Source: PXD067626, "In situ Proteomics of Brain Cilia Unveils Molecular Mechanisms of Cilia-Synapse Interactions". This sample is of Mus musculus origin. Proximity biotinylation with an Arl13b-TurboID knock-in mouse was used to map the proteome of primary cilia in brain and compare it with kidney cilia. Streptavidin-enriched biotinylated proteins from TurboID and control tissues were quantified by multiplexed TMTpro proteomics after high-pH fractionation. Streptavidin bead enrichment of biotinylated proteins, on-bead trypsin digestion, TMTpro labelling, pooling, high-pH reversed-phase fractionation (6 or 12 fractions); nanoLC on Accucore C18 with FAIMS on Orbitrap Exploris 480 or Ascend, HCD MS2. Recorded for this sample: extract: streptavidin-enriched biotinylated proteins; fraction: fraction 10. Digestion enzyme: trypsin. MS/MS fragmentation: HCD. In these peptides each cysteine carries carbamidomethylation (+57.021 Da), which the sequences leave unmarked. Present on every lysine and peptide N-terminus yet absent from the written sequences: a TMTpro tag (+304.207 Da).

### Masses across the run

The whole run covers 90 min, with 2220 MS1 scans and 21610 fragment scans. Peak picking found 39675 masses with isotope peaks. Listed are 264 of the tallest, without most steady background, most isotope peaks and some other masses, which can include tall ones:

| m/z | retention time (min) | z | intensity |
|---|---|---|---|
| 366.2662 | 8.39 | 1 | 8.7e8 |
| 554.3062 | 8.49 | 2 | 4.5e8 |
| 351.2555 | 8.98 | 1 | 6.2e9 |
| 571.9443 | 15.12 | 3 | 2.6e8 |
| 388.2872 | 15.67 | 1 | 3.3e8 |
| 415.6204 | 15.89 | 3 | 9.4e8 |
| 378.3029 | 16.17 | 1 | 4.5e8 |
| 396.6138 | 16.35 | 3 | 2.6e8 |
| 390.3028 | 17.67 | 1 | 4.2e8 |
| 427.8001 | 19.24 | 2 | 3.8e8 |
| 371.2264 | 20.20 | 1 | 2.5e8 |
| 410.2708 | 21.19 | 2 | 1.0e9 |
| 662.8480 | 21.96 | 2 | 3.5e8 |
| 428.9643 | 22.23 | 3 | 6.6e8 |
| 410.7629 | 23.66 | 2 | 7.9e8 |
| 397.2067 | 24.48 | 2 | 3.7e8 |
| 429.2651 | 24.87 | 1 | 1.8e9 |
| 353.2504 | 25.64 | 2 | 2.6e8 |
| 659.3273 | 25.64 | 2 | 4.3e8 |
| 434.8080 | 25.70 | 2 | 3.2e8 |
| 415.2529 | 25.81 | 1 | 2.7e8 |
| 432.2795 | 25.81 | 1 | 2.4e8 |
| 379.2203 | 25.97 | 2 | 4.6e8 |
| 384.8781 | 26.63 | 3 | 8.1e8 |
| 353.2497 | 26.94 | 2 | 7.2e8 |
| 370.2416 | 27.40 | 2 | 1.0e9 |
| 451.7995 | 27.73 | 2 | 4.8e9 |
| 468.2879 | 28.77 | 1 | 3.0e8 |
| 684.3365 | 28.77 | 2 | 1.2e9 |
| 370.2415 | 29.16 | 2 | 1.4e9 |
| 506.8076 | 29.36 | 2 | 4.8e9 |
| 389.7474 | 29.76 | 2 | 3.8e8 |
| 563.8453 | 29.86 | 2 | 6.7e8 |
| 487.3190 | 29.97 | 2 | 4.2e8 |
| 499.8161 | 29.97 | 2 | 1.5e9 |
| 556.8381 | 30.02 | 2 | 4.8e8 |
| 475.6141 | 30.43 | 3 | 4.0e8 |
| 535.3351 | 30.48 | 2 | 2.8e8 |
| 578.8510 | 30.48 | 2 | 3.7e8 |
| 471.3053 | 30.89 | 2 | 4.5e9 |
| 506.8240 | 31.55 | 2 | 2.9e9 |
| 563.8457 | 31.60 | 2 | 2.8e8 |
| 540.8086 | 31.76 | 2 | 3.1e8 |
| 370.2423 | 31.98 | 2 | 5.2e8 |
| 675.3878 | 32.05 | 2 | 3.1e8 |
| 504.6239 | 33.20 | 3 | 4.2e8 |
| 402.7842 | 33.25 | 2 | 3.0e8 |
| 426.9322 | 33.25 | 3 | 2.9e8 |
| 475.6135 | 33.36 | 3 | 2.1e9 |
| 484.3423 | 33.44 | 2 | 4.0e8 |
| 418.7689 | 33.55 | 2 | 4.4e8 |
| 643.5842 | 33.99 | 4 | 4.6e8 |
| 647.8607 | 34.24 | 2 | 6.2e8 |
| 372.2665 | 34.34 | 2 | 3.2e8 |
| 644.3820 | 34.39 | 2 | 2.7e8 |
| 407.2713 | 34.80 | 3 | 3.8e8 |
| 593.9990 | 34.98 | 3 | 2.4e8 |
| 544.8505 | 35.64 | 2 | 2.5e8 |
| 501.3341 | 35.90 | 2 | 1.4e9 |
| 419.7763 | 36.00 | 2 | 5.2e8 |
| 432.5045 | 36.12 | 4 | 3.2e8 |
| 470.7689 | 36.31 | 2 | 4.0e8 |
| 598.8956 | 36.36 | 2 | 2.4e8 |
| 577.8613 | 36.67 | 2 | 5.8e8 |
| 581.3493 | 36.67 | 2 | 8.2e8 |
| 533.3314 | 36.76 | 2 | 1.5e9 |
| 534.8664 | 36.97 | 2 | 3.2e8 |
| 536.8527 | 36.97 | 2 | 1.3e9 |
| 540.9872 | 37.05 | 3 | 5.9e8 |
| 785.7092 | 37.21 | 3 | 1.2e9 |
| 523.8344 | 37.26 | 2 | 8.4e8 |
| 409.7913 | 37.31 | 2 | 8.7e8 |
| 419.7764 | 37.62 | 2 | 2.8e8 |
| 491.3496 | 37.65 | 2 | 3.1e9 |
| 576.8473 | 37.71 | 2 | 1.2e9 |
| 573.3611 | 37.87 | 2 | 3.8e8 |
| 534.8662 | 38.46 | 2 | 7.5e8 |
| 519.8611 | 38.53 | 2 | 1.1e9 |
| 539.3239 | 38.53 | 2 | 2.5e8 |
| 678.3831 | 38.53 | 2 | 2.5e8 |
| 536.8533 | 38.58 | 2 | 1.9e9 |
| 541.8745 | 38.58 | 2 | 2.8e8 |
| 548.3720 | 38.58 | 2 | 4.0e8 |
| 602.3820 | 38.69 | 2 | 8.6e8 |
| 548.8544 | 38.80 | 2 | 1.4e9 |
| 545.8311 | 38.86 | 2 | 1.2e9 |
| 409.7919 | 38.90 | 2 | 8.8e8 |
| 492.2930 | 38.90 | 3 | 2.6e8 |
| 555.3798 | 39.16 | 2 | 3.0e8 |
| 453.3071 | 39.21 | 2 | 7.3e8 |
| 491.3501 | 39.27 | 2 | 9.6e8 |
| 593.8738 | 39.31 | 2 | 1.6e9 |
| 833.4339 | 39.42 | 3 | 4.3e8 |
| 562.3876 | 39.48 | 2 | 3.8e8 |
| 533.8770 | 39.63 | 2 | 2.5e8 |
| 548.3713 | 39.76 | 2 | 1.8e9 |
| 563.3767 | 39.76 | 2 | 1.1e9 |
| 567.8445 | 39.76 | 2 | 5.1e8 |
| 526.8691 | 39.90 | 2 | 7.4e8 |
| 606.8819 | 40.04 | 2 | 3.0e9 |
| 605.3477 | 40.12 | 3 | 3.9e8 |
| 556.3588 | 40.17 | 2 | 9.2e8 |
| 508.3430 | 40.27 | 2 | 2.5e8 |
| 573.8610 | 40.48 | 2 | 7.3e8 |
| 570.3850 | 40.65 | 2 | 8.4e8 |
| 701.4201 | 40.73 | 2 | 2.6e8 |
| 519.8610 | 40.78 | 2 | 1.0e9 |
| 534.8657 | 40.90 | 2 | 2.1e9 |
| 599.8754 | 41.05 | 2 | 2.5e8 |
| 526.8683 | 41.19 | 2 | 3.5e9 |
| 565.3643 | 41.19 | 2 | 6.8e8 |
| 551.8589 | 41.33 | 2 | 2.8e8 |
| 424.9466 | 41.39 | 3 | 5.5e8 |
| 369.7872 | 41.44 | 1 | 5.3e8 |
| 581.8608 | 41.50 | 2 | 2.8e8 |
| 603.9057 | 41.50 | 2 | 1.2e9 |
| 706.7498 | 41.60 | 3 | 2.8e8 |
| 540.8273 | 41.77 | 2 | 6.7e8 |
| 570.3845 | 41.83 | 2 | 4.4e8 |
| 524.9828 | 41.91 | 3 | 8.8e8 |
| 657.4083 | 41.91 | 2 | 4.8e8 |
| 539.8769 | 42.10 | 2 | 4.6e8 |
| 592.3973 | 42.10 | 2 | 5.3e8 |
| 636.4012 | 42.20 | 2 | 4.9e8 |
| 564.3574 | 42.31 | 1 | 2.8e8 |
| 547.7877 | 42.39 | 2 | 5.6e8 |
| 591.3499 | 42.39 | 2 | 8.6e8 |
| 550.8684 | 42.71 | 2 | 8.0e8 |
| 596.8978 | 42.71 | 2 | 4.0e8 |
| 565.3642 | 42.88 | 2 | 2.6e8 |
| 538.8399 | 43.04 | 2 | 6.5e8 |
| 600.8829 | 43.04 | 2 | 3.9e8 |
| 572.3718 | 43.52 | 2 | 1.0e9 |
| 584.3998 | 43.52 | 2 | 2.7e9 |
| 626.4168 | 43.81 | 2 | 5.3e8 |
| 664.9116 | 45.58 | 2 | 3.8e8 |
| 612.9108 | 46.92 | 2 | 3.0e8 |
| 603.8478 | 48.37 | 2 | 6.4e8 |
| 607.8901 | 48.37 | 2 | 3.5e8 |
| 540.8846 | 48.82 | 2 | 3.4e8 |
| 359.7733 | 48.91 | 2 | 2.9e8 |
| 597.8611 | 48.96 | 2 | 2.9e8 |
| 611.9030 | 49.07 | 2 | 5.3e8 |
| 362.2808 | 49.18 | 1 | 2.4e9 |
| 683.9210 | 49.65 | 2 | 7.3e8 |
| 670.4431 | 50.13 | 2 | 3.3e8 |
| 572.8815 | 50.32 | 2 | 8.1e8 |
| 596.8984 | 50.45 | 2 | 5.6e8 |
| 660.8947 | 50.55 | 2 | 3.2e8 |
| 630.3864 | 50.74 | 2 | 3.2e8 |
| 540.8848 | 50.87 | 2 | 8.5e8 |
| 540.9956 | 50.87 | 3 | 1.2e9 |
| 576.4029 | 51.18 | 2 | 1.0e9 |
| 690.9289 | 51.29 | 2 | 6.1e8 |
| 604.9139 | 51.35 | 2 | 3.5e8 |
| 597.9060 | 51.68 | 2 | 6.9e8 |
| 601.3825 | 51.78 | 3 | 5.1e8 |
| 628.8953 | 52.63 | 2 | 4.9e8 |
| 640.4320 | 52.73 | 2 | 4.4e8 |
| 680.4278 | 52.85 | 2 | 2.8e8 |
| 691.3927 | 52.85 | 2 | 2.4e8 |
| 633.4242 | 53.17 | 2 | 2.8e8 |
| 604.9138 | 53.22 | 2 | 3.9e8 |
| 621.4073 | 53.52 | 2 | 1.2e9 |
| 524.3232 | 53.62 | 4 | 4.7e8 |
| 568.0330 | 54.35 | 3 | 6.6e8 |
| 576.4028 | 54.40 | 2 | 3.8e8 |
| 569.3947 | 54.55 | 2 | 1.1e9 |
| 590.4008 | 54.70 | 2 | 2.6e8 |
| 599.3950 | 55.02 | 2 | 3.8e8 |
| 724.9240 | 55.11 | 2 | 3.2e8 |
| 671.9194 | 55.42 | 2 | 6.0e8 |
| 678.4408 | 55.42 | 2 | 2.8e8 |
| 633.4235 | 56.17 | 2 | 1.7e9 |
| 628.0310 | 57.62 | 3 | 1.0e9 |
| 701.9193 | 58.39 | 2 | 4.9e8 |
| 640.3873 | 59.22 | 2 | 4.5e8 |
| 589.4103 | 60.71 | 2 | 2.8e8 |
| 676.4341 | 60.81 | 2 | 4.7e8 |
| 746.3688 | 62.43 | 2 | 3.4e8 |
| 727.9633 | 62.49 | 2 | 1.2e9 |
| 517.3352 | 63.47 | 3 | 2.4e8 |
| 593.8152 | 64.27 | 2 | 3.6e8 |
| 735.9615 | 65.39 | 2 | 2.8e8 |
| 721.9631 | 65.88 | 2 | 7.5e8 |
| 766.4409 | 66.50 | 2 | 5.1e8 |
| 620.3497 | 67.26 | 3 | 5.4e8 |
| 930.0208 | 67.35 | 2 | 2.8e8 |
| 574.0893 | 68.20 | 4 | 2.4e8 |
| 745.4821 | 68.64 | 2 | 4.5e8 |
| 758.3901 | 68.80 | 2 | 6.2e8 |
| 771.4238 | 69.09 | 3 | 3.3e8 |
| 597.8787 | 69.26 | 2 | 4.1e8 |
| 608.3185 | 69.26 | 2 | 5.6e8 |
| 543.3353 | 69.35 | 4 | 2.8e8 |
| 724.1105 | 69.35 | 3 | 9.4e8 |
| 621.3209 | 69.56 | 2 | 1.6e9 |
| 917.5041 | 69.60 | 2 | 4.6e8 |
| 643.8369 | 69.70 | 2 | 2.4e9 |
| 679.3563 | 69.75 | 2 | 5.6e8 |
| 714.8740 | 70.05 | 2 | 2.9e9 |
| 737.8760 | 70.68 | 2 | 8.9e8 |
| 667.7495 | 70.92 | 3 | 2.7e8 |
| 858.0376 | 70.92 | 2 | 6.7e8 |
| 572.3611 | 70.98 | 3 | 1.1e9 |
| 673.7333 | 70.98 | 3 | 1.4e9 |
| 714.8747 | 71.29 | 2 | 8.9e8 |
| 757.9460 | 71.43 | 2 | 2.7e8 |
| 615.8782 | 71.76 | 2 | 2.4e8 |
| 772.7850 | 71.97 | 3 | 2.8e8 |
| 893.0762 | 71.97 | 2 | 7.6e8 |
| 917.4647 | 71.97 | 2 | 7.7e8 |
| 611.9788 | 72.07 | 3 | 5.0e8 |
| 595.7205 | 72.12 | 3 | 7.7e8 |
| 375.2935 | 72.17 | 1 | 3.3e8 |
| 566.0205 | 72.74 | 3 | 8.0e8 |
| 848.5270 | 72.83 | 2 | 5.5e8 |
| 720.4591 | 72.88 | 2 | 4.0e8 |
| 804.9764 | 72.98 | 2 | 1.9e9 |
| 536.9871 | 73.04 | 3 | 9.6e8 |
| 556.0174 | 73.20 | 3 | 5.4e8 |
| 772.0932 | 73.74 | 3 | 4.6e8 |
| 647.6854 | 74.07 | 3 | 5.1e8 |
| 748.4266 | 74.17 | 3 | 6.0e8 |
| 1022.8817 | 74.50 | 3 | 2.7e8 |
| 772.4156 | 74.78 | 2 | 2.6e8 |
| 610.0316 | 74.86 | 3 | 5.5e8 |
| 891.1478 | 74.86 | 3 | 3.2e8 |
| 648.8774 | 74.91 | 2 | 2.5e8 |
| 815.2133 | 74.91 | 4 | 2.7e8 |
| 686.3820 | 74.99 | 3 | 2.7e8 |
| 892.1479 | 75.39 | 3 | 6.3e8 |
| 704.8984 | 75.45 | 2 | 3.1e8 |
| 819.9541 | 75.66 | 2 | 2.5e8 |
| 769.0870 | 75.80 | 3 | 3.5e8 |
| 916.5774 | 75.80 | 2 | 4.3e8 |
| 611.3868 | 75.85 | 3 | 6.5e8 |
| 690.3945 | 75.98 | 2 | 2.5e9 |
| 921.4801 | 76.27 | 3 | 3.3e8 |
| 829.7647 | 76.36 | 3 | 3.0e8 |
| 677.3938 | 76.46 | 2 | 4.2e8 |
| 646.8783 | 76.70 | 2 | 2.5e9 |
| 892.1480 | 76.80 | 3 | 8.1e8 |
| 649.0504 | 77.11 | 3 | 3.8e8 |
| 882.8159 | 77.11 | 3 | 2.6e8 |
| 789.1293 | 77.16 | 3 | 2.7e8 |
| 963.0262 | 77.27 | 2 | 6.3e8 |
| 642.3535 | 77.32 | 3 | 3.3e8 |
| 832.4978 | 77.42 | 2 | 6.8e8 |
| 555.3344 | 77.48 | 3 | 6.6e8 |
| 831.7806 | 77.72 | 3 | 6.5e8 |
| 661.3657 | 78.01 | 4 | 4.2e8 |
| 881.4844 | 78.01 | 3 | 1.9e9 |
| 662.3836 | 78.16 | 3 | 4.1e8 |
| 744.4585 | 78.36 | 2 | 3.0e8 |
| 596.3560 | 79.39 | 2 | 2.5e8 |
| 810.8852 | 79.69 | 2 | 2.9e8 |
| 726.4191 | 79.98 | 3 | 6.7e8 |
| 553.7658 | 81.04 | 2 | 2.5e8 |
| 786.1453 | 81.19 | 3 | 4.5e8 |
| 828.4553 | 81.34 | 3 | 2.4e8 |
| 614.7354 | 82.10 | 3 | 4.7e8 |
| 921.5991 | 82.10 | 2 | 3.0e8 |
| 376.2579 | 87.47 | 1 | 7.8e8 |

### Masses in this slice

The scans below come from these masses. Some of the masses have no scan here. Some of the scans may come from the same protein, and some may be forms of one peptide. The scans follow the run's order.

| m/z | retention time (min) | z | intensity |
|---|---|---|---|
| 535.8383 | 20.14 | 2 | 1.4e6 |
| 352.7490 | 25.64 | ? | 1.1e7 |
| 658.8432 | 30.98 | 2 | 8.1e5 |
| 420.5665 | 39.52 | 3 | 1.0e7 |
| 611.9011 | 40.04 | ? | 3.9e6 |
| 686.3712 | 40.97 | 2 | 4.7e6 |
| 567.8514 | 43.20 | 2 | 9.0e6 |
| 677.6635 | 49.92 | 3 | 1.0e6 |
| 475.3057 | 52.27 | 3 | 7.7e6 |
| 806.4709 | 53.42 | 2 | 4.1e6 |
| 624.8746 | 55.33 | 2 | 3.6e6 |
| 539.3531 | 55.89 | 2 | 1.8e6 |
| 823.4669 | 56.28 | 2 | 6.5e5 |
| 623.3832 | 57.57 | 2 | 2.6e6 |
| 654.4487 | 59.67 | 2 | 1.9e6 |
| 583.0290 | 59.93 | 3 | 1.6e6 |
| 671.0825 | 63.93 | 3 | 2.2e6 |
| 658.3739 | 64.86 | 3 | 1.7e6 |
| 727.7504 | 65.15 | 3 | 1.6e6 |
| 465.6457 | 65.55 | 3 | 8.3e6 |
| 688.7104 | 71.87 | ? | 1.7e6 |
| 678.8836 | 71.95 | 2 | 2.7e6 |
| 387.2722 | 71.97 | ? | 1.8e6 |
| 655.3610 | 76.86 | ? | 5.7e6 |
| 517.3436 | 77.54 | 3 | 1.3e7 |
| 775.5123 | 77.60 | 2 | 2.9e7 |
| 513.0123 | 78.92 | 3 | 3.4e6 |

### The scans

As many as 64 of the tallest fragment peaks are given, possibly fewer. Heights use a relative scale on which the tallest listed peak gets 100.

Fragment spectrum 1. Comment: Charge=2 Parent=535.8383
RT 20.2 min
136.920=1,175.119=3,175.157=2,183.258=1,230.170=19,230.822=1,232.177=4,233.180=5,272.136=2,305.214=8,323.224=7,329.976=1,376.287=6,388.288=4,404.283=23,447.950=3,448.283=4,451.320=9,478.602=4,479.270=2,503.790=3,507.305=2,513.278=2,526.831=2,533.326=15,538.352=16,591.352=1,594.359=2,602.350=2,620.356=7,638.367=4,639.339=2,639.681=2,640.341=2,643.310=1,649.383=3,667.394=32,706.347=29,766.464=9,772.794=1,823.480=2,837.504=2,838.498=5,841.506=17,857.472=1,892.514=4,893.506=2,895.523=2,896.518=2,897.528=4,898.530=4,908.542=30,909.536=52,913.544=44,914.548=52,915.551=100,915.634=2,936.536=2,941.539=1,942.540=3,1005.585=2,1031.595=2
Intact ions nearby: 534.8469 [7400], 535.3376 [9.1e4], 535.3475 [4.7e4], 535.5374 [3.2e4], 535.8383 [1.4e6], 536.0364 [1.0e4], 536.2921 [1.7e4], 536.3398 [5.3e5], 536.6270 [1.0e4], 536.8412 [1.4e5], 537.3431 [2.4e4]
Matched peaks: no ion series assigned
Sequence: unassigned

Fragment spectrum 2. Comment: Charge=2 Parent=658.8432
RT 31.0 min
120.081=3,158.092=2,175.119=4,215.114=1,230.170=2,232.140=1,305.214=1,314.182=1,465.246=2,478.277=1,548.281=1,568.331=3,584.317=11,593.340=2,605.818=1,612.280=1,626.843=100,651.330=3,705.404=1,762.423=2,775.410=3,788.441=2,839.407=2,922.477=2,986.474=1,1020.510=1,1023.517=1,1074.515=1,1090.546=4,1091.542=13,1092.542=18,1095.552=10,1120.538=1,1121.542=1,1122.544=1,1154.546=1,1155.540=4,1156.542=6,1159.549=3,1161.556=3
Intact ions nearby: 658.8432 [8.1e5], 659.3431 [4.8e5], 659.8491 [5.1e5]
Matched peaks: 175.119 y1; 232.140 y2; 478.277 y4; 705.404 y6; 465.246 b1; 612.280 b2; 839.407 b4; 986.474 b5; 158.092 y1-NH3; 215.114 y2-NH3; 314.182 y3-NH3; 788.441 y7-CH4SO; 548.281 b2-CH4SO; 775.410 b4-CH4SO; 922.477 b5-CH4SO; 626.843 parent-CH4SO++; 120.081 imm F; 305.214 whole tag
Sequence: CM(+15.99)VQFVGR (0.90)
Protein: Mitochondrial carrier homolog 1 (Mtch1, Q791T5)

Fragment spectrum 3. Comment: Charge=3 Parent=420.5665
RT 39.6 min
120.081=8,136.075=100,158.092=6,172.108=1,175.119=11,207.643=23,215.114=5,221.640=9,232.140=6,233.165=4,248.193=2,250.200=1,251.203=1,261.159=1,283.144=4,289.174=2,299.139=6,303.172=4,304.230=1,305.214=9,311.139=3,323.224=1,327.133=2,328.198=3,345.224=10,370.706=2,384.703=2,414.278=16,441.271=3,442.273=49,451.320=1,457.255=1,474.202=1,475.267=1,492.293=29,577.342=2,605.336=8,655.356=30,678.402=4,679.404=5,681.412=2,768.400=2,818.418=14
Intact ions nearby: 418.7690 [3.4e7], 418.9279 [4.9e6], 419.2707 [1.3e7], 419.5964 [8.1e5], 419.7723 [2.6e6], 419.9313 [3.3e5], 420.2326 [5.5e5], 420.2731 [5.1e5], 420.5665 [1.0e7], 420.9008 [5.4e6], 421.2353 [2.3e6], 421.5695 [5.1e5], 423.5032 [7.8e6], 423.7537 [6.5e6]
Matched peaks: 175.119 y1; 232.140 y2; 345.224 y3; 492.293 y4; 655.356 y5; 818.418 y6; 442.273 b1; 221.640 b1++; 605.336 b2; 303.172 b2++; 768.400 b3; 384.703 b3++; 158.092 y1-NH3; 215.114 y2-NH3; 328.198 y3-NH3; 475.267 y4-NH3; 414.278 a1; 577.342 a2; 233.165 int(FL-CO); 261.159 int(FL); 283.144 int(YF-CO); 299.139 int(YY-CO); 311.139 int(YF); 327.133 int(YY); 474.202 int(YYF); 120.081 imm F; 136.075 imm Y; 305.214 whole tag
Sequence: HYYFLGR (0.99)
Protein: Ubiquitin-protein ligase E3C (Ube3c, Q80U95)

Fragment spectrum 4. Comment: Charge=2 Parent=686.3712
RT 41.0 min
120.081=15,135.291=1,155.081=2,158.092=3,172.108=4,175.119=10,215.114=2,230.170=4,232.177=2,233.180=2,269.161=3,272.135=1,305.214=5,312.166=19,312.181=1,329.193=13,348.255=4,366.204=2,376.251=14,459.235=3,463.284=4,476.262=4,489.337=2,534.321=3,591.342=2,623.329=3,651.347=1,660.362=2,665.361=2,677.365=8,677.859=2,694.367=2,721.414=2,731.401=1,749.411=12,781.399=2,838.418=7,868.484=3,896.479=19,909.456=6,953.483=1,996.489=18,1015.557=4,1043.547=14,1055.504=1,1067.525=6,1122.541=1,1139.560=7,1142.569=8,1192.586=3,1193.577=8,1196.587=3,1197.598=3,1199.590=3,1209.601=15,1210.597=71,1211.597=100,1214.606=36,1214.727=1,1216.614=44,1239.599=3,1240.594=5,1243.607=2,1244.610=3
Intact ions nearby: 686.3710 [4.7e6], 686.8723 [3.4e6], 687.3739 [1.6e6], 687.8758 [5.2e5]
Matched peaks: 175.119 y1; 329.193 y3; 476.262 y4; 623.329 y5; 312.166 y5++; 694.367 y6; 781.399 y7; 838.418 y8; 909.456 y9; 996.489 y10; 376.251 b1; 463.284 b2; 534.321 b3; 591.342 b4; 749.411 b6; 896.479 b7; 1043.547 b8; 158.092 y1-NH3; 215.114 y2-NH3; 459.235 y4-NH3; 660.362 b5-H2O; 731.401 b6-H2O; 348.255 a1; 721.414 a6; 868.484 a7; 1015.557 a8; 677.365 parent-H2O++; 677.859 parent-NH3++; 120.081 imm F; 305.214 whole tag
Sequence: ASAGSAFFPGR (0.99)
Protein: Phenylalanine--tRNA ligase beta subunit (Farsb, Q9WUA2)

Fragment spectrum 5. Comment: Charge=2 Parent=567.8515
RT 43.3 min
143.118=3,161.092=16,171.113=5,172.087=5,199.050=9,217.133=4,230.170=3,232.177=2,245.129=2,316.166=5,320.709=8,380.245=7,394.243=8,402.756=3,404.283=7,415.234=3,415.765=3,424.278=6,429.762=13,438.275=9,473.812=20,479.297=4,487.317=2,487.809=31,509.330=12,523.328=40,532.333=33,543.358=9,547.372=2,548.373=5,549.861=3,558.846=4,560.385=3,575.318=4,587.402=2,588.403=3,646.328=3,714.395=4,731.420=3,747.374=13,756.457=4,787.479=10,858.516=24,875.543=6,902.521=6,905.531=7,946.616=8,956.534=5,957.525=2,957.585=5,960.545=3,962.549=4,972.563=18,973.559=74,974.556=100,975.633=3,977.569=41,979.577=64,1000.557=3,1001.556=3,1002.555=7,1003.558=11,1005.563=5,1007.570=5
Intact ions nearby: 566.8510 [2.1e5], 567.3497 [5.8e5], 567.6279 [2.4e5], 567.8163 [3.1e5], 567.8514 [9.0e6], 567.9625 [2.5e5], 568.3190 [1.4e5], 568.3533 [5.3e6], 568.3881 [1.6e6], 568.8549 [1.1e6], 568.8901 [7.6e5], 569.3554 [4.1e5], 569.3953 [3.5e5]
Matched peaks: 161.092 y2; 575.318 y6; 731.420 y7; 404.283 b1; 560.385 b2; 402.756 b4++; 875.543 b5; 438.275 b5++; 487.809 b6++; 523.328 b7++; 714.395 y7-NH3; 543.358 b2-NH3; 787.479 b4-NH3; 394.243 b4-NH3++; 858.516 b5-NH3; 429.762 b5-NH3++; 957.585 b6-NH3; 479.297 b6-NH3++; 558.846 parent-H2O++; 316.166 int(PFA); 415.234 int(PFAV)
Sequence: VRPFAVAA (0.99)
Protein: Phenylalanine--tRNA ligase beta subunit (Farsb, Q9WUA2)

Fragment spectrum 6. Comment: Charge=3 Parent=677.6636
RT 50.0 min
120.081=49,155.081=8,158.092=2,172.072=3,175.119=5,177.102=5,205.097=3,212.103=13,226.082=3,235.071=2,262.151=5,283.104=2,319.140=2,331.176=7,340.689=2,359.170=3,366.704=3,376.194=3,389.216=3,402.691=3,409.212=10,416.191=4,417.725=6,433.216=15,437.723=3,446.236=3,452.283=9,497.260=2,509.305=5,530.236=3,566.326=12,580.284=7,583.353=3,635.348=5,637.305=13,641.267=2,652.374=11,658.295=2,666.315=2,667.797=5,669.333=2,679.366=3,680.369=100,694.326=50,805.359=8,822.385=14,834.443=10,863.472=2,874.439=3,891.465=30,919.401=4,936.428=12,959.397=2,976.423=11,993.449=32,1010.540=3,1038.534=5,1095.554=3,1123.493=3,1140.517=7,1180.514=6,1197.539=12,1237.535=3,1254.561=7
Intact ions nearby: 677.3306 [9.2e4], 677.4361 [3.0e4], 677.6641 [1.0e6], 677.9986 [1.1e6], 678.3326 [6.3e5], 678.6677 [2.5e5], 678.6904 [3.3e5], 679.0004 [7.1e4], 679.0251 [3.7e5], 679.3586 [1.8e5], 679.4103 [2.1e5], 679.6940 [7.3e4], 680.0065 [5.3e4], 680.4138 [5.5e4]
Matched peaks: 175.119 y1; 262.151 y2; 376.194 y3; 433.216 y4; 580.284 y5; 637.305 y6; 694.326 y7; 822.385 y8; 936.428 y9; 993.449 y10; 1140.517 y11; 1197.539 y12; 1254.561 y13; 452.283 b1; 509.305 b2; 566.326 b3; 680.369 b4; 834.443 b6; 891.465 b7; 1038.534 b8; 1095.554 b9; 158.092 y1-NH3; 359.170 y3-NH3; 416.191 y4-NH3; 805.359 y8-NH3; 402.691 y8-H2O++; 919.401 y9-NH3; 976.423 y10-NH3; 1123.493 y11-NH3; 1180.514 y12-NH3; 1237.535 y13-NH3; 667.797 y14-NH3++; 874.439 b7-NH3; 652.374 a4; 863.472 a7; 1010.540 a8; 155.081 int(PG); 172.072 int(GN); 177.102 int(GF-CO); 205.097 int(GF); 212.103 int(NP); 319.140 int(FGN); 530.236 int(PGGFGN); 120.081 imm F
Sequence: FGGNPGGFGNQGGFGNSR (0.99)
Protein: TAR DNA-binding protein 43 (Tardbp, Q921F2)

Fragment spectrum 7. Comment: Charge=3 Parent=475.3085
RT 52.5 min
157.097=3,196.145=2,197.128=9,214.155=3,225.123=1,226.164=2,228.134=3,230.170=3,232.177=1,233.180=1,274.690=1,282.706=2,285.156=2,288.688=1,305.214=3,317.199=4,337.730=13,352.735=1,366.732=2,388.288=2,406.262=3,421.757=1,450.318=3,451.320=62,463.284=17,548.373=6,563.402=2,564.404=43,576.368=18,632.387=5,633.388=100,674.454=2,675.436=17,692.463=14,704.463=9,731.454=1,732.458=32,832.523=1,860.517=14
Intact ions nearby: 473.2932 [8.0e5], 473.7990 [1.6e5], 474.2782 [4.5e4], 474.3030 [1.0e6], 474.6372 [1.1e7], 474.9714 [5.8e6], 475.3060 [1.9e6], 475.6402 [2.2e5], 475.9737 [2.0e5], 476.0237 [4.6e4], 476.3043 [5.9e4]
Matched peaks: 451.320 y1; 226.164 y1++; 564.404 y2; 282.706 y2++; 692.463 y3; 406.262 b1; 463.284 b2; 576.368 b3; 633.388 b4; 732.458 b5; 860.517 b6; 674.454 y3-H2O; 675.436 y3-NH3; 548.373 a3; 704.463 a5; 832.523 a6; 157.097 int(GV); 228.134 int(VQ); 285.156 int(GVQ); 305.214 whole tag
Sequence: TGIGVQLK (0.99)
Protein: Prolow-density lipoprotein receptor-related protein 1 (Lrp1, Q91ZX7)

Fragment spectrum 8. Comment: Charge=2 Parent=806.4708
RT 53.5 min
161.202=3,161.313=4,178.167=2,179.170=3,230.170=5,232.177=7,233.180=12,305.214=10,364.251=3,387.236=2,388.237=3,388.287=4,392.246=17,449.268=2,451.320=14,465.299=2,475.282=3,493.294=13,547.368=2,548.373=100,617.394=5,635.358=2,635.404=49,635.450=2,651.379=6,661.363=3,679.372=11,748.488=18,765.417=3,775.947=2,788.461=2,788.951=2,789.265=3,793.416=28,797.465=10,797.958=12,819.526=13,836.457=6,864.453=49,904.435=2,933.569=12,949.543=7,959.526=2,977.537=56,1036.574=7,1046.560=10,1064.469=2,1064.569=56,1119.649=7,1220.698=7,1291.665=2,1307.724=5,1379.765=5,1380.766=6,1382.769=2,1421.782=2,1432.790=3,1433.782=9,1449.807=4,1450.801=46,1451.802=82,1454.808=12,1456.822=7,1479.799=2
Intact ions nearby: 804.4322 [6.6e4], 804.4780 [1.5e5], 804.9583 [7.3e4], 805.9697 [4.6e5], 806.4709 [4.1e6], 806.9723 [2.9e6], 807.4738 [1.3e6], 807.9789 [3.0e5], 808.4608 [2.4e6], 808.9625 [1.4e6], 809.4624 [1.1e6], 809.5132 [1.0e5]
Matched peaks: 451.320 y1; 548.373 y2; 635.404 y3; 748.488 y4; 819.526 y5; 933.569 y6; 1119.649 y7; 1220.698 y8; 392.246 b1; 493.294 b2; 679.372 b3; 793.416 b4; 864.453 b5; 977.537 b6; 1064.569 b7; 617.394 y3-H2O; 475.282 b2-H2O; 661.363 b3-H2O; 959.526 b6-H2O; 1046.560 b7-H2O; 364.251 a1; 465.299 a2; 651.379 a3; 765.417 a4; 836.457 a5; 949.543 a6; 1036.574 a7; 797.465 parent-H2O++; 797.958 parent-NH3++; 305.214 whole tag
Sequence: STWNALSPK (0.99)
Protein: Focadhesin (Focad, A2AKG8)

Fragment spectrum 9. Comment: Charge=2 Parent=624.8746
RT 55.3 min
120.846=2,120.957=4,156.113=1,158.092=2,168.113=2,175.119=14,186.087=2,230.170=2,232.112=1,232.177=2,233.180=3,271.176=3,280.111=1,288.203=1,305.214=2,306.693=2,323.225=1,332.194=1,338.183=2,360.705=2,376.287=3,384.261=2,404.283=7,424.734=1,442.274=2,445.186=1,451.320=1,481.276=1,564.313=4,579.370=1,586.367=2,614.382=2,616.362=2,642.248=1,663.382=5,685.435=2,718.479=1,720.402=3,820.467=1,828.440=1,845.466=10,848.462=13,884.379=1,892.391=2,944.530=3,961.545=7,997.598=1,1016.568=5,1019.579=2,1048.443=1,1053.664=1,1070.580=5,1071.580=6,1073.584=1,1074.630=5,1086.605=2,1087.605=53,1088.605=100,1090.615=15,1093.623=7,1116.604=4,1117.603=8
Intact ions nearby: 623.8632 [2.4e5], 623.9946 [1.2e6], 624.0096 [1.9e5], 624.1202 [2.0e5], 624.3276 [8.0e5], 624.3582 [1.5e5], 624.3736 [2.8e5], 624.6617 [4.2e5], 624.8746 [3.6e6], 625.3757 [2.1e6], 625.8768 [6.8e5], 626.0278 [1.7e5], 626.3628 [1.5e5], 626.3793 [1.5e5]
Matched peaks: 175.119 y1; 288.203 y2; 586.367 y5; 685.435 y6; 845.466 y7; 404.283 b1; 564.313 b2; 663.382 b3; 720.402 b4; 848.462 b5; 961.545 b6; 1074.630 b7; 158.092 y1-NH3; 271.176 y2-NH3; 384.261 y3-NH3; 828.440 y7-NH3; 376.287 a1; 820.467 a5; 616.362 parent-NH3++; 445.186 int(CVGQ); 305.214 whole tag
Sequence: VCVGQILR (0.99)
Protein: Focadhesin (Focad, A2AKG8)

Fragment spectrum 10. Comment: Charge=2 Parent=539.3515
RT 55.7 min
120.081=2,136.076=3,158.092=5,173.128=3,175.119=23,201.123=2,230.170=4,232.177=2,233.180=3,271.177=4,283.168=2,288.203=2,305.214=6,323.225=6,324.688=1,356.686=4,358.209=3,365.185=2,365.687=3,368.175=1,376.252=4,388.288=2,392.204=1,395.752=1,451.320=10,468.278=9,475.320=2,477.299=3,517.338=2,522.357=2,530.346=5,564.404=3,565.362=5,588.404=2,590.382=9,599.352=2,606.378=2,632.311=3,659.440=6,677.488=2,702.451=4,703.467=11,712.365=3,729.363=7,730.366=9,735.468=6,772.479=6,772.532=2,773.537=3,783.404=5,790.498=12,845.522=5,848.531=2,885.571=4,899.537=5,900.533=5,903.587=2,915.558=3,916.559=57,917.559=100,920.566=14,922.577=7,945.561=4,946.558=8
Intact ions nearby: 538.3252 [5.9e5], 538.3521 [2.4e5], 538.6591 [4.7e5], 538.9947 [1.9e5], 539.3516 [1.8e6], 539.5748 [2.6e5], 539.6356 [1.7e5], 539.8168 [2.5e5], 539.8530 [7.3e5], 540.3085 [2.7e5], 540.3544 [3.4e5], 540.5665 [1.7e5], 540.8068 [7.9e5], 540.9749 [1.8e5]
Matched peaks: 175.119 y1; 288.203 y2; 702.451 y6; 376.252 b1; 477.299 b2; 590.382 b3; 703.467 b4; 790.498 b5; 903.587 b6; 158.092 y1-NH3; 271.177 y2-NH3; 358.209 y3-NH3; 885.571 b6-H2O; 530.346 parent-H2O++; 305.214 whole tag
Sequence: ATLLSLR (0.98)
Protein: Focadhesin (Focad, A2AKG8)

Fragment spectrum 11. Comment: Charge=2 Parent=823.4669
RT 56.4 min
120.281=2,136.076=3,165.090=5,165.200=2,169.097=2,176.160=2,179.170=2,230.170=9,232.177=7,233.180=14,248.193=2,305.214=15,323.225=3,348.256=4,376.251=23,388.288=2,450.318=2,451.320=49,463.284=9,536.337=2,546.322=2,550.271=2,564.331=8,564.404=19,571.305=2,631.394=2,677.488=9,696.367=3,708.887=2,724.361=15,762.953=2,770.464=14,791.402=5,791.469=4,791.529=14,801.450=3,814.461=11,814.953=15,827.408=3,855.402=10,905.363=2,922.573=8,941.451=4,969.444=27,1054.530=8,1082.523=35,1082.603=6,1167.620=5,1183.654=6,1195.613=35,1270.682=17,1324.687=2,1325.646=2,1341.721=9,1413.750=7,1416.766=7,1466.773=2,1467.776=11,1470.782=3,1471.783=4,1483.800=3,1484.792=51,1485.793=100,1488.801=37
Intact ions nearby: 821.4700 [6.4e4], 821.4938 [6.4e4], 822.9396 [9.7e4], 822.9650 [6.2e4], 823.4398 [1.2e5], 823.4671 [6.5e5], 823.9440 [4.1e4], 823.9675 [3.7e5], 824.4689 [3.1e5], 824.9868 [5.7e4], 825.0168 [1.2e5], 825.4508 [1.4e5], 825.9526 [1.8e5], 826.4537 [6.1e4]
Matched peaks: 451.320 y1; 564.404 y2; 677.488 y3; 791.529 y4; 922.573 y5; 1082.603 y6; 1183.654 y7; 1270.682 y8; 376.251 b1; 463.284 b2; 564.331 b3; 724.361 b4; 855.402 b5; 969.444 b6; 1082.523 b7; 1195.613 b8; 546.322 b3-H2O; 348.256 a1; 536.337 a3; 696.367 a4; 827.408 a5; 941.451 a6; 1054.530 a7; 1167.620 a8; 814.461 parent-H2O++; 814.953 parent-NH3++; 305.214 whole tag
Sequence: ASTCMNLLK (0.99)
Protein: Ubiquitin-protein ligase E3C (Ube3c, Q80U95)

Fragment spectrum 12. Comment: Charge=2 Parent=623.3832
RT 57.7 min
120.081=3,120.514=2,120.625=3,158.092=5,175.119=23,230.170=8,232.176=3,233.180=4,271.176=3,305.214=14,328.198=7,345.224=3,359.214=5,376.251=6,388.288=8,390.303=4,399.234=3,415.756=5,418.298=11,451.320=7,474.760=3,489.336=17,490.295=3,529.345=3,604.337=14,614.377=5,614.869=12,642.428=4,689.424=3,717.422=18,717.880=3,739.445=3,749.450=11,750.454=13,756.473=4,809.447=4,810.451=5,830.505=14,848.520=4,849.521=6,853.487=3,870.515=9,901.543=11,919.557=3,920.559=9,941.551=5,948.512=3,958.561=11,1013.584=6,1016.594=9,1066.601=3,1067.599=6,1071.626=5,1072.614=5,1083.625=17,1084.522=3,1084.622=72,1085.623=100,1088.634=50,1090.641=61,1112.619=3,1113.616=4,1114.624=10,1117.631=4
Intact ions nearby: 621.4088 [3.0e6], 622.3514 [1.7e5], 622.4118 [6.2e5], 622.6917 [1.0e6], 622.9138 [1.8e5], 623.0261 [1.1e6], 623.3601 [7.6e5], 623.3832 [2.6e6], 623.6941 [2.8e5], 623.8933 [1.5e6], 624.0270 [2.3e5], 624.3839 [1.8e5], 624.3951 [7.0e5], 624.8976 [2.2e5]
Matched peaks: 175.119 y1; 345.224 y3; 529.345 y5; 642.428 y6; 756.473 y7; 870.515 y8; 376.251 b1; 490.295 b2; 604.337 b3; 717.422 b4; 830.505 b5; 901.543 b6; 958.561 b7; 158.092 y1-NH3; 271.176 y2-NH3; 328.198 y3-NH3; 399.234 y4-NH3; 739.445 y7-NH3; 853.487 y8-NH3; 689.424 a4; 614.377 parent-H2O++; 614.869 parent-NH3++; 305.214 whole tag
Sequence: ANNLLAGLR (0.99)
Protein: Glyoxylate reductase/hydroxypyruvate reductase (Grhpr, Q91Z53)

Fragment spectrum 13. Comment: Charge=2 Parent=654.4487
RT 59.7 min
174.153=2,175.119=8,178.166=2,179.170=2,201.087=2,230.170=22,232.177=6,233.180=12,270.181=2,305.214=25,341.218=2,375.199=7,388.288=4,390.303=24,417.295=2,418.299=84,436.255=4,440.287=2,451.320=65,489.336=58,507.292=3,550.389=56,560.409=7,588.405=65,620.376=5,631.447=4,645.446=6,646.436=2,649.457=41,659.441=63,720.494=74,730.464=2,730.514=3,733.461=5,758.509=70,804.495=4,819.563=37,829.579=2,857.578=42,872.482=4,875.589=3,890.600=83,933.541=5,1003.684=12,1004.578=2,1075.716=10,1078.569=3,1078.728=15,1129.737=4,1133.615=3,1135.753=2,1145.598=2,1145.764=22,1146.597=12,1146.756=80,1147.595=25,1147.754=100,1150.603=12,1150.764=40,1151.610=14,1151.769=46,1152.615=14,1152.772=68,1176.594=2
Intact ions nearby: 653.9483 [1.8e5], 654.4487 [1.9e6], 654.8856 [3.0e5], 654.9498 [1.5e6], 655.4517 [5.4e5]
Matched peaks: 451.320 y1; 550.389 y2; 649.457 y3; 720.494 y4; 819.563 y5; 890.600 y6; 418.299 b1; 489.336 b2; 588.405 b3; 659.441 b4; 758.509 b5; 857.578 b6; 631.447 y3-H2O; 390.303 a1; 560.409 a3; 730.514 a5; 829.579 a6; 645.446 parent-H2O++; 270.181 int(VAV); 341.218 int(AVAV); 305.214 whole tag
Sequence: LAVAVVK (0.98)
Protein: Serotransferrin (TF, Q29443, Bos taurus), a common contaminant

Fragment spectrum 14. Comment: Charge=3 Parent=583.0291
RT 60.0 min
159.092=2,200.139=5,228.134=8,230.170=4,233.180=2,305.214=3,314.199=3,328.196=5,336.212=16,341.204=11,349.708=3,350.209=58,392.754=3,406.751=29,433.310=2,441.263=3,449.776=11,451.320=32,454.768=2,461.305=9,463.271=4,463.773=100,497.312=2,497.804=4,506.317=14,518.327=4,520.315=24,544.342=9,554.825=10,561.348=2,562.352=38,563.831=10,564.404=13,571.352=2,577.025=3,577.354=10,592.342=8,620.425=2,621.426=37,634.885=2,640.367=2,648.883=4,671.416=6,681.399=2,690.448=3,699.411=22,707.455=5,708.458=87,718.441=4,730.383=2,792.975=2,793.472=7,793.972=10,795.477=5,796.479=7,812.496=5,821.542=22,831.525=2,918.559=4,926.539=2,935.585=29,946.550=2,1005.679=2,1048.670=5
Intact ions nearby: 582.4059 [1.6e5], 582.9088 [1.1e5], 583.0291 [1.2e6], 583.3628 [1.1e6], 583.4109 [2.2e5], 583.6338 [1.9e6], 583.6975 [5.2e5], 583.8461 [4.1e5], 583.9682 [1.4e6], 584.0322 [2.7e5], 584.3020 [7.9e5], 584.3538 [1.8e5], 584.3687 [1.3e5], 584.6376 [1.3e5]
Matched peaks: 451.320 y1; 564.404 y2; 621.426 y3; 708.458 y4; 821.542 y5; 935.585 y6; 1048.670 y7; 461.305 b2; 562.352 b3; 699.411 b4; 350.209 b4++; 812.496 b5; 406.751 b5++; 926.539 b6; 463.773 b6++; 520.315 b7++; 563.831 b8++; 592.342 b9++; 648.883 b10++; 690.448 y4-H2O; 918.559 y6-NH3; 634.885 y9-H2O++; 544.342 b3-H2O; 681.399 b4-H2O; 341.204 b4-H2O++; 454.768 b6-H2O++; 554.825 b8-H2O++; 640.367 b10-NH3++; 433.310 a2; 671.416 a4; 577.025 parent-H2O+++; 577.354 parent-NH3+++; 200.139 int(LN-CO); 228.134 int(LN); 305.214 whole tag
Sequence: GVTHLNISGLK (0.99)
Protein: Prolow-density lipoprotein receptor-related protein 1 (Lrp1, Q91ZX7)

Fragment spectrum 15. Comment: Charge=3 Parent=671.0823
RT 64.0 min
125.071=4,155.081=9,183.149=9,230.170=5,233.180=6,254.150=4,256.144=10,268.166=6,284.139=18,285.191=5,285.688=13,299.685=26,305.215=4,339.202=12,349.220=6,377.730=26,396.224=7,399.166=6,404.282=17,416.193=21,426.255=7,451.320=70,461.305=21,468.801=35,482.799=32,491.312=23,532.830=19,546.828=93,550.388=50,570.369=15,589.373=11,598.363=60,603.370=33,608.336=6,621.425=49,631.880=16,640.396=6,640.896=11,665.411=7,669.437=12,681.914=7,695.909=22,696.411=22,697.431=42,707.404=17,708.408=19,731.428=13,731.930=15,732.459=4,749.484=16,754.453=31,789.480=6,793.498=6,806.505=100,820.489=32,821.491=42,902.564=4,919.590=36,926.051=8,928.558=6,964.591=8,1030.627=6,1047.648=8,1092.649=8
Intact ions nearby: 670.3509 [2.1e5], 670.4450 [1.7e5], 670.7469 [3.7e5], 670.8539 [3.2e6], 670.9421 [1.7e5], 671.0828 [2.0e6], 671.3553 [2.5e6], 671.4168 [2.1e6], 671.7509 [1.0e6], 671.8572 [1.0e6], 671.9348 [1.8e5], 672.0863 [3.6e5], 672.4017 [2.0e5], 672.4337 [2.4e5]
Matched peaks: 451.320 y1; 550.388 y2; 621.425 y3; 749.484 y4; 806.505 y5; 919.590 y6; 1047.648 y7; 404.282 b1; 461.305 b2; 598.363 b3; 299.685 b3++; 697.431 b4; 349.220 b4++; 754.453 b5; 377.730 b5++; 426.255 b6++; 964.591 b7; 482.799 b7++; 1092.649 b8; 546.828 b8++; 603.370 b9++; 631.880 b10++; 695.909 b11++; 731.428 b12++; 732.459 y4-NH3; 789.480 y5-NH3; 902.564 y6-NH3; 1030.627 y7-NH3; 570.369 a3; 669.437 a4; 665.411 parent-NH3+++; 155.081 int(GP); 254.150 int(VGP); 268.166 int(GPL); 339.202 int(PLQ); 396.224 int(GPLQ); 305.215 whole tag; 696.411 b11++ isotope; 731.930 b12++ isotope
Sequence: VGHVGPLQIGQAVK (0.99)
Protein: E3 ubiquitin-protein ligase TRIM32 (Trim32, Q8CH72)

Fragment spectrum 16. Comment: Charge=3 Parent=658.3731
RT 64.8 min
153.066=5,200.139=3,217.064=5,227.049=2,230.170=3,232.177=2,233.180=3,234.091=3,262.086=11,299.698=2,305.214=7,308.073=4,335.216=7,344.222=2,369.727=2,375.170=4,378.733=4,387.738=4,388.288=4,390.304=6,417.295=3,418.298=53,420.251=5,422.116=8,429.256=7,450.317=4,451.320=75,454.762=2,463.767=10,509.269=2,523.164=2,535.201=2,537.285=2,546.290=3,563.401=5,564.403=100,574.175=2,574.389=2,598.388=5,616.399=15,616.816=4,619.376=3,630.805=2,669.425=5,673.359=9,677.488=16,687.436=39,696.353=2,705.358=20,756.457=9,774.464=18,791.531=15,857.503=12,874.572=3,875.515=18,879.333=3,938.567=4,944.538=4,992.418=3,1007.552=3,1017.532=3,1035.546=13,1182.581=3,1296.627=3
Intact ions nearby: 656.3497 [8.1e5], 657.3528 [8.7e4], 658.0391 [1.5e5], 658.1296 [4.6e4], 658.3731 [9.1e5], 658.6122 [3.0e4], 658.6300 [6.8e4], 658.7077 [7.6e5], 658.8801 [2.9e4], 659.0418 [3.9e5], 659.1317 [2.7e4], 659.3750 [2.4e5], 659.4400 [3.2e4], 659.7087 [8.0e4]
Relative to scan 11, this peptide measures about 327.18 Da heavier. Shared peaks include scan 11's y1, y2, y3 and y4. Shifted by that mass: that scan's b5 to 1182.581 (b8 here), b6 to 1296.627 (b9 here).
Matched peaks: 451.320 y1; 564.403 y2; 677.488 y3; 791.531 y4; 938.567 y5; 418.298 b1; 616.399 b3; 687.436 b4; 774.464 b5; 875.515 b6; 1035.546 b7; 1182.581 b8; 1296.627 b9; 874.572 y5-CH4SO; 598.388 b3-H2O; 669.425 b4-H2O; 756.457 b5-H2O; 857.503 b6-H2O; 1017.532 b7-H2O; 390.304 a1; 1007.552 a7; 234.091 int(TC-CO); 262.086 int(TC); 308.073 int(CM(+15.99)); 375.170 int(M(+15.99)NL); 422.116 int(CM(+15.99)N); 523.164 int(TCM(+15.99)N); 535.201 int(CM(+15.99)NL); 305.214 whole tag
Sequence: LPTASTCM(+15.99)NLLK (0.99)
Protein: Ubiquitin-protein ligase E3C (Ube3c, Q80U95)

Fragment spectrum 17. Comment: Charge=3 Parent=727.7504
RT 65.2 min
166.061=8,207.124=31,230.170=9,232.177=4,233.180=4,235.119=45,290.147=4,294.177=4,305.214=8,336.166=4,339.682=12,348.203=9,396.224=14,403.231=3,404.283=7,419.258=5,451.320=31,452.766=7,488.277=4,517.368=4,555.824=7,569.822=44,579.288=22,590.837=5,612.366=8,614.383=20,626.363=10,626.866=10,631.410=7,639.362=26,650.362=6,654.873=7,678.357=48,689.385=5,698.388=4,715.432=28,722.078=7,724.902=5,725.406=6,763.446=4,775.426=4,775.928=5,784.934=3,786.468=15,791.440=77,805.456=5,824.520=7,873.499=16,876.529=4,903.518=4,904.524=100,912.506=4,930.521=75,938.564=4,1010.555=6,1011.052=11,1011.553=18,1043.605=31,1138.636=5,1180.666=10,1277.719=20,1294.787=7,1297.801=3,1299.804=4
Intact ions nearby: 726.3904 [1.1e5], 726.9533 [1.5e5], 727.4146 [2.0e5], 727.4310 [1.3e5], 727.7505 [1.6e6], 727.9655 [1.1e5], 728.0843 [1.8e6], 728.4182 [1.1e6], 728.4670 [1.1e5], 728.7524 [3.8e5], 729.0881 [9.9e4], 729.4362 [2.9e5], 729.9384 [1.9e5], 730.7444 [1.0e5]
Matched peaks: 451.320 y1; 614.383 y2; 715.432 y3; 786.468 y4; 873.499 y5; 930.521 y6; 1043.605 y7; 1180.666 y8; 590.837 y8++; 1277.719 y9; 639.362 y9++; 419.258 b1; 579.288 b2; 678.357 b3; 791.440 b4; 904.524 b5; 1138.636 b7; 569.822 b7++; 626.363 b8++; 654.873 b9++; 698.388 b10++; 912.506 y6-H2O; 689.385 b10-H2O++; 724.902 b11-H2O++; 775.426 b12-H2O++; 650.362 a3; 763.446 a4; 876.529 a5; 722.078 parent-NH3+++; 207.124 int(PH-CO); 235.119 int(PH); 348.203 int(LPH); 305.214 whole tag; 626.866 b8++ isotope; 725.406 b11-H2O++ isotope; 775.928 b12-H2O++ isotope
Sequence: NCVILPHIGSATYK (0.99)
Protein: Glyoxylate reductase/hydroxypyruvate reductase (Grhpr, Q91Z53)

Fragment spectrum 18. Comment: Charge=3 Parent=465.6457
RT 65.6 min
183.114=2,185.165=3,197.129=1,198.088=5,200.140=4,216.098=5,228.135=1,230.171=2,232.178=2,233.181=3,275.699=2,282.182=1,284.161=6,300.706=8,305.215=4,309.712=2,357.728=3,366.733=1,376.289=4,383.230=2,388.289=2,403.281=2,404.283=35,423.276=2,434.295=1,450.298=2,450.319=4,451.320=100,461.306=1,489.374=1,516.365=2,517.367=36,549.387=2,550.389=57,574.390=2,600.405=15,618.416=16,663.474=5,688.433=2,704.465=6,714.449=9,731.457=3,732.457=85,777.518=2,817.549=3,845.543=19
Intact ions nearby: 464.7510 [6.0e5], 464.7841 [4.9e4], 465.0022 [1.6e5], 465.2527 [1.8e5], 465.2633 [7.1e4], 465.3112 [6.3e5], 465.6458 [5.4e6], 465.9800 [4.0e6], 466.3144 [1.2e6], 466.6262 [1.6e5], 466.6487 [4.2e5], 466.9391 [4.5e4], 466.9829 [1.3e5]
Matched peaks: 451.320 y1; 550.389 y2; 275.699 y2++; 663.474 y3; 777.518 y4; 404.283 b1; 517.367 b2; 618.416 b3; 732.457 b4; 845.543 b5; 434.295 y1-NH3; 600.405 b3-H2O; 714.449 b4-H2O; 376.289 a1; 489.374 a2; 704.465 a4; 817.549 a5; 198.088 int(TN-H2O); 200.140 int(NL-CO); 216.098 int(TN); 228.135 int(NL); 305.215 whole tag
Sequence: VITNLVK (0.99)
Protein: Ubiquitin-protein ligase E3C (Ube3c, Q80U95)

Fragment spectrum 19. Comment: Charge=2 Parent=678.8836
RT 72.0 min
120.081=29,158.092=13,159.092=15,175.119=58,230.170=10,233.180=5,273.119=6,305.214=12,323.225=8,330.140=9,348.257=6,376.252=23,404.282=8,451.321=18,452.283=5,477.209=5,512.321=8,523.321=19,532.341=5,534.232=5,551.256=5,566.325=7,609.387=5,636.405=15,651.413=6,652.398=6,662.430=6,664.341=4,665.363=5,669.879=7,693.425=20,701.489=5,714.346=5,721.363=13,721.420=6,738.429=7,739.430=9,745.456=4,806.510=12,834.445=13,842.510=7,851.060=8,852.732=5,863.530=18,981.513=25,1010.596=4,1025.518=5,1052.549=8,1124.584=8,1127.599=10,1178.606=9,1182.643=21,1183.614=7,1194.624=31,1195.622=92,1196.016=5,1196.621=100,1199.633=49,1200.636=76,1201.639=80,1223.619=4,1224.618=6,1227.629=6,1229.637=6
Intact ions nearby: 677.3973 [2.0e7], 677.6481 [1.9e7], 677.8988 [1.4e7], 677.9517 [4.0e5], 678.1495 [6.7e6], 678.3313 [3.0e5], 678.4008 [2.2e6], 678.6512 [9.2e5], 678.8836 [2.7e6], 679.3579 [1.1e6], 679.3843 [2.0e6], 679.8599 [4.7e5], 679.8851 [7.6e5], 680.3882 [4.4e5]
Matched peaks: 175.119 y1; 551.256 y5; 664.341 y6; 721.363 y7; 834.445 y8; 981.513 y9; 376.252 b1; 523.321 b2; 636.405 b3; 693.425 b4; 806.510 b5; 863.530 b6; 1010.596 b7; 1182.643 b9; 158.092 y1-NH3; 273.119 y2-NH3; 330.140 y3-NH3; 477.209 y4-NH3; 534.232 y5-NH3; 348.257 a1; 669.879 parent-H2O++; 120.081 imm F; 305.214 whole tag
Sequence: AFIGLGFGDR (0.99)
Protein: Adaptin ear-binding coat-associated protein 2 (Necap2, Q9D1J1)

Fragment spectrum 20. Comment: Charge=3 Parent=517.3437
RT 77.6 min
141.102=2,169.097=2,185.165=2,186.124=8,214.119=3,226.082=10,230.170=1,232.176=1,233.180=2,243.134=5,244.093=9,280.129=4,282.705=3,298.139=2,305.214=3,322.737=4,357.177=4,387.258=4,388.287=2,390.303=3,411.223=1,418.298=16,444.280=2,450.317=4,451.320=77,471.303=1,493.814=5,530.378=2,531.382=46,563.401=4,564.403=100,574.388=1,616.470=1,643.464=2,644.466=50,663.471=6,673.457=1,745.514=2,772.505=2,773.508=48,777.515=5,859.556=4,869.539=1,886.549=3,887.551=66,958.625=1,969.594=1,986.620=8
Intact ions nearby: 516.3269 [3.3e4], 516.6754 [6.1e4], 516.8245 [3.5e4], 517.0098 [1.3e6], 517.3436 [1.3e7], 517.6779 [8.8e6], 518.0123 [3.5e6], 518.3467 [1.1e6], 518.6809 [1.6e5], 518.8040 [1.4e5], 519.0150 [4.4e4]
Matched peaks: 451.320 y1; 564.403 y2; 282.705 y2++; 663.471 y3; 777.515 y4; 418.298 b1; 531.382 b2; 644.466 b3; 773.508 b4; 887.551 b5; 986.620 b6; 869.539 b5-H2O; 969.594 b6-NH3; 390.303 a1; 616.470 a3; 745.514 a4; 859.556 a5; 958.625 a6; 186.124 int(NV-CO); 214.119 int(NV); 226.082 int(EN-H2O); 243.134 int(LE); 244.093 int(EN); 357.177 int(LEN); 305.214 whole tag
Sequence: ILLENVLK (0.99)
Protein: Ubiquitin-protein ligase E3C (Ube3c, Q80U95)

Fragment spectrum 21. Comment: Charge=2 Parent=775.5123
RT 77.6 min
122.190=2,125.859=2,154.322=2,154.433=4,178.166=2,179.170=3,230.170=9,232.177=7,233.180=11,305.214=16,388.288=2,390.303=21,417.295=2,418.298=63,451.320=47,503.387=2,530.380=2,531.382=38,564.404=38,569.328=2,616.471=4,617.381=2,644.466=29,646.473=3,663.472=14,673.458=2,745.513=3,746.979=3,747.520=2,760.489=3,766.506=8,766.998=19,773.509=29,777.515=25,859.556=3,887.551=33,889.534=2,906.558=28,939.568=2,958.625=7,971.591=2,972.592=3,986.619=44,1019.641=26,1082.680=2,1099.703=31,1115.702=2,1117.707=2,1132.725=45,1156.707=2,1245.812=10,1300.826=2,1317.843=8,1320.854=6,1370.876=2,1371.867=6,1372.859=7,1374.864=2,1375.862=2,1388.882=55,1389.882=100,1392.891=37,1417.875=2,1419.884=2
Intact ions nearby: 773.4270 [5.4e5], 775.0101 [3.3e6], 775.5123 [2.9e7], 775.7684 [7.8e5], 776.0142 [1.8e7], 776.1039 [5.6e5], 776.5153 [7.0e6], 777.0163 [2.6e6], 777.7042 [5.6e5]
Same neutral mass as scan 20, at another charge and at about the same time. Recurring here: scan 20's b3, b4, b5, b6, y1, y2, y3 and y4.
Matched peaks: 451.320 y1; 564.404 y2; 663.472 y3; 777.515 y4; 906.558 y5; 1019.641 y6; 1132.725 y7; 418.298 b1; 531.382 b2; 644.466 b3; 773.509 b4; 887.551 b5; 986.619 b6; 1099.703 b7; 760.489 y4-NH3; 889.534 y5-NH3; 1115.702 y7-NH3; 1082.680 b7-NH3; 390.303 a1; 503.387 a2; 616.471 a3; 745.513 a4; 859.556 a5; 958.625 a6; 766.506 parent-H2O++; 766.998 parent-NH3++; 305.214 whole tag
Sequence: ILLENVLK (0.99)
Protein: Ubiquitin-protein ligase E3C (Ube3c, Q80U95)

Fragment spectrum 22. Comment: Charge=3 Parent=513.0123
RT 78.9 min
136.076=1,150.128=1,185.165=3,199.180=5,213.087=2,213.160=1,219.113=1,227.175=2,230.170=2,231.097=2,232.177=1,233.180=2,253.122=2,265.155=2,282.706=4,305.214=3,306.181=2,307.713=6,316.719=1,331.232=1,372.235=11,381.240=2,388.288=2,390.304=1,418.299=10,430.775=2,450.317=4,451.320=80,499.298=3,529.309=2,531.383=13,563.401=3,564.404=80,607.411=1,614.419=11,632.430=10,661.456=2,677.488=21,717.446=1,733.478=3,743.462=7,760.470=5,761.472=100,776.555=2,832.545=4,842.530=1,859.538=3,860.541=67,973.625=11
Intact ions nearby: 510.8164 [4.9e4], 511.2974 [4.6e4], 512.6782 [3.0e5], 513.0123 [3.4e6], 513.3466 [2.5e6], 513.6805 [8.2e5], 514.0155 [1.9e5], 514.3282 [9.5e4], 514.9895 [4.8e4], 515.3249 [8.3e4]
Matched peaks: 451.320 y1; 564.404 y2; 282.706 y2++; 677.488 y3; 776.555 y4; 418.299 b1; 531.383 b2; 632.430 b3; 761.472 b4; 860.541 b5; 973.625 b6; 614.419 b3-H2O; 743.462 b4-H2O; 842.530 b5-H2O; 390.304 a1; 733.478 a4; 832.545 a5; 185.165 int(VI-CO); 199.180 int(IL-CO); 213.087 int(TE-H2O); 213.160 int(VI); 227.175 int(IL); 231.097 int(TE); 305.214 whole tag
Sequence: LLTEVILK (0.99)
Protein: Phenylalanine--tRNA ligase alpha subunit (Farsa, Q8C0C7)

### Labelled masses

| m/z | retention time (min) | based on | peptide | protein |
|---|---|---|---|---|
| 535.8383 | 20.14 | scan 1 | no label | - |
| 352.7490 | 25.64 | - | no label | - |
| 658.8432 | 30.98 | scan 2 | CM(+15.99)VQFVGR | Mtch1 |
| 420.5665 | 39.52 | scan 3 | HYYFLGR | Ube3c |
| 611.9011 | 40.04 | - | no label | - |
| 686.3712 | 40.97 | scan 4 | ASAGSAFFPGR | Farsb |
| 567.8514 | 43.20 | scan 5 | VRPFAVAA | Farsb |
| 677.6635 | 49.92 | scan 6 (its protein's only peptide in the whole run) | FGGNPGGFGNQGGFGNSR | Tardbp (rests on one peptide) |
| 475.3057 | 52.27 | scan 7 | TGIGVQLK | Lrp1 |
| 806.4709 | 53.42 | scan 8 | STWNALSPK | Focad |
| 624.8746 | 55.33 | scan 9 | VCVGQILR | Focad |
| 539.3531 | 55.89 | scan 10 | ATLLSLR | Focad |
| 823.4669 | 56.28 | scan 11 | ASTCMNLLK | Ube3c |
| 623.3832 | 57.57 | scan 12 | ANNLLAGLR | Grhpr |
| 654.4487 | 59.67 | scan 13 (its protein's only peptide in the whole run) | LAVAVVK | TF of Bos taurus, a contaminant (rests on one peptide) |
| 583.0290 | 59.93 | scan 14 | GVTHLNISGLK | Lrp1 |
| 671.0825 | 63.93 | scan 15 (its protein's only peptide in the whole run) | VGHVGPLQIGQAVK | Trim32 (rests on one peptide) |
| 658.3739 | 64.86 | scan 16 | LPTASTCM(+15.99)NLLK | Ube3c |
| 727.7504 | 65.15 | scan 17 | NCVILPHIGSATYK | Grhpr |
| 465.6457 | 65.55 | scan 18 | VITNLVK | Ube3c |
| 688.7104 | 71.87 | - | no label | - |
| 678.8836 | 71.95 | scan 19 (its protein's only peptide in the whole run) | AFIGLGFGDR | Necap2 (rests on one peptide) |
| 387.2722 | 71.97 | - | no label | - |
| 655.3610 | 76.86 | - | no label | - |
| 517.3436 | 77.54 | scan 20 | ILLENVLK | Ube3c |
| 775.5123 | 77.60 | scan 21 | ILLENVLK | Ube3c |
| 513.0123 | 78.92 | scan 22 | LLTEVILK | Farsa |

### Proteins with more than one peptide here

- Scans 3, 11, 16, 18, 20 and 21: 5 peptides of Ubiquitin-protein ligase E3C (Ube3c, Q80U95). These scans cover residues 236-243, 604-610, 817-823 and 1045-1056 of its 1083 residues.
- Scans 4 and 5: 2 peptides of Phenylalanine--tRNA ligase beta subunit (Farsb, Q9WUA2). These scans cover residues 117-124 and 537-547 of its 589 residues.
- Scans 7 and 14: 2 peptides of Prolow-density lipoprotein receptor-related protein 1 (Lrp1, Q91ZX7). These scans cover residues 2137-2144 and 3949-3959 of its 4545 residues.
- Scans 8, 9 and 10: 3 peptides of Focadhesin (Focad, A2AKG8). These scans cover residues 521-528, 646-654 and 1775-1781 of its 1798 residues.
- Scans 12 and 17: 2 peptides of Glyoxylate reductase/hydroxypyruvate reductase (Grhpr, Q91Z53). These scans cover residues 287-300 and 310-318 of its 328 residues.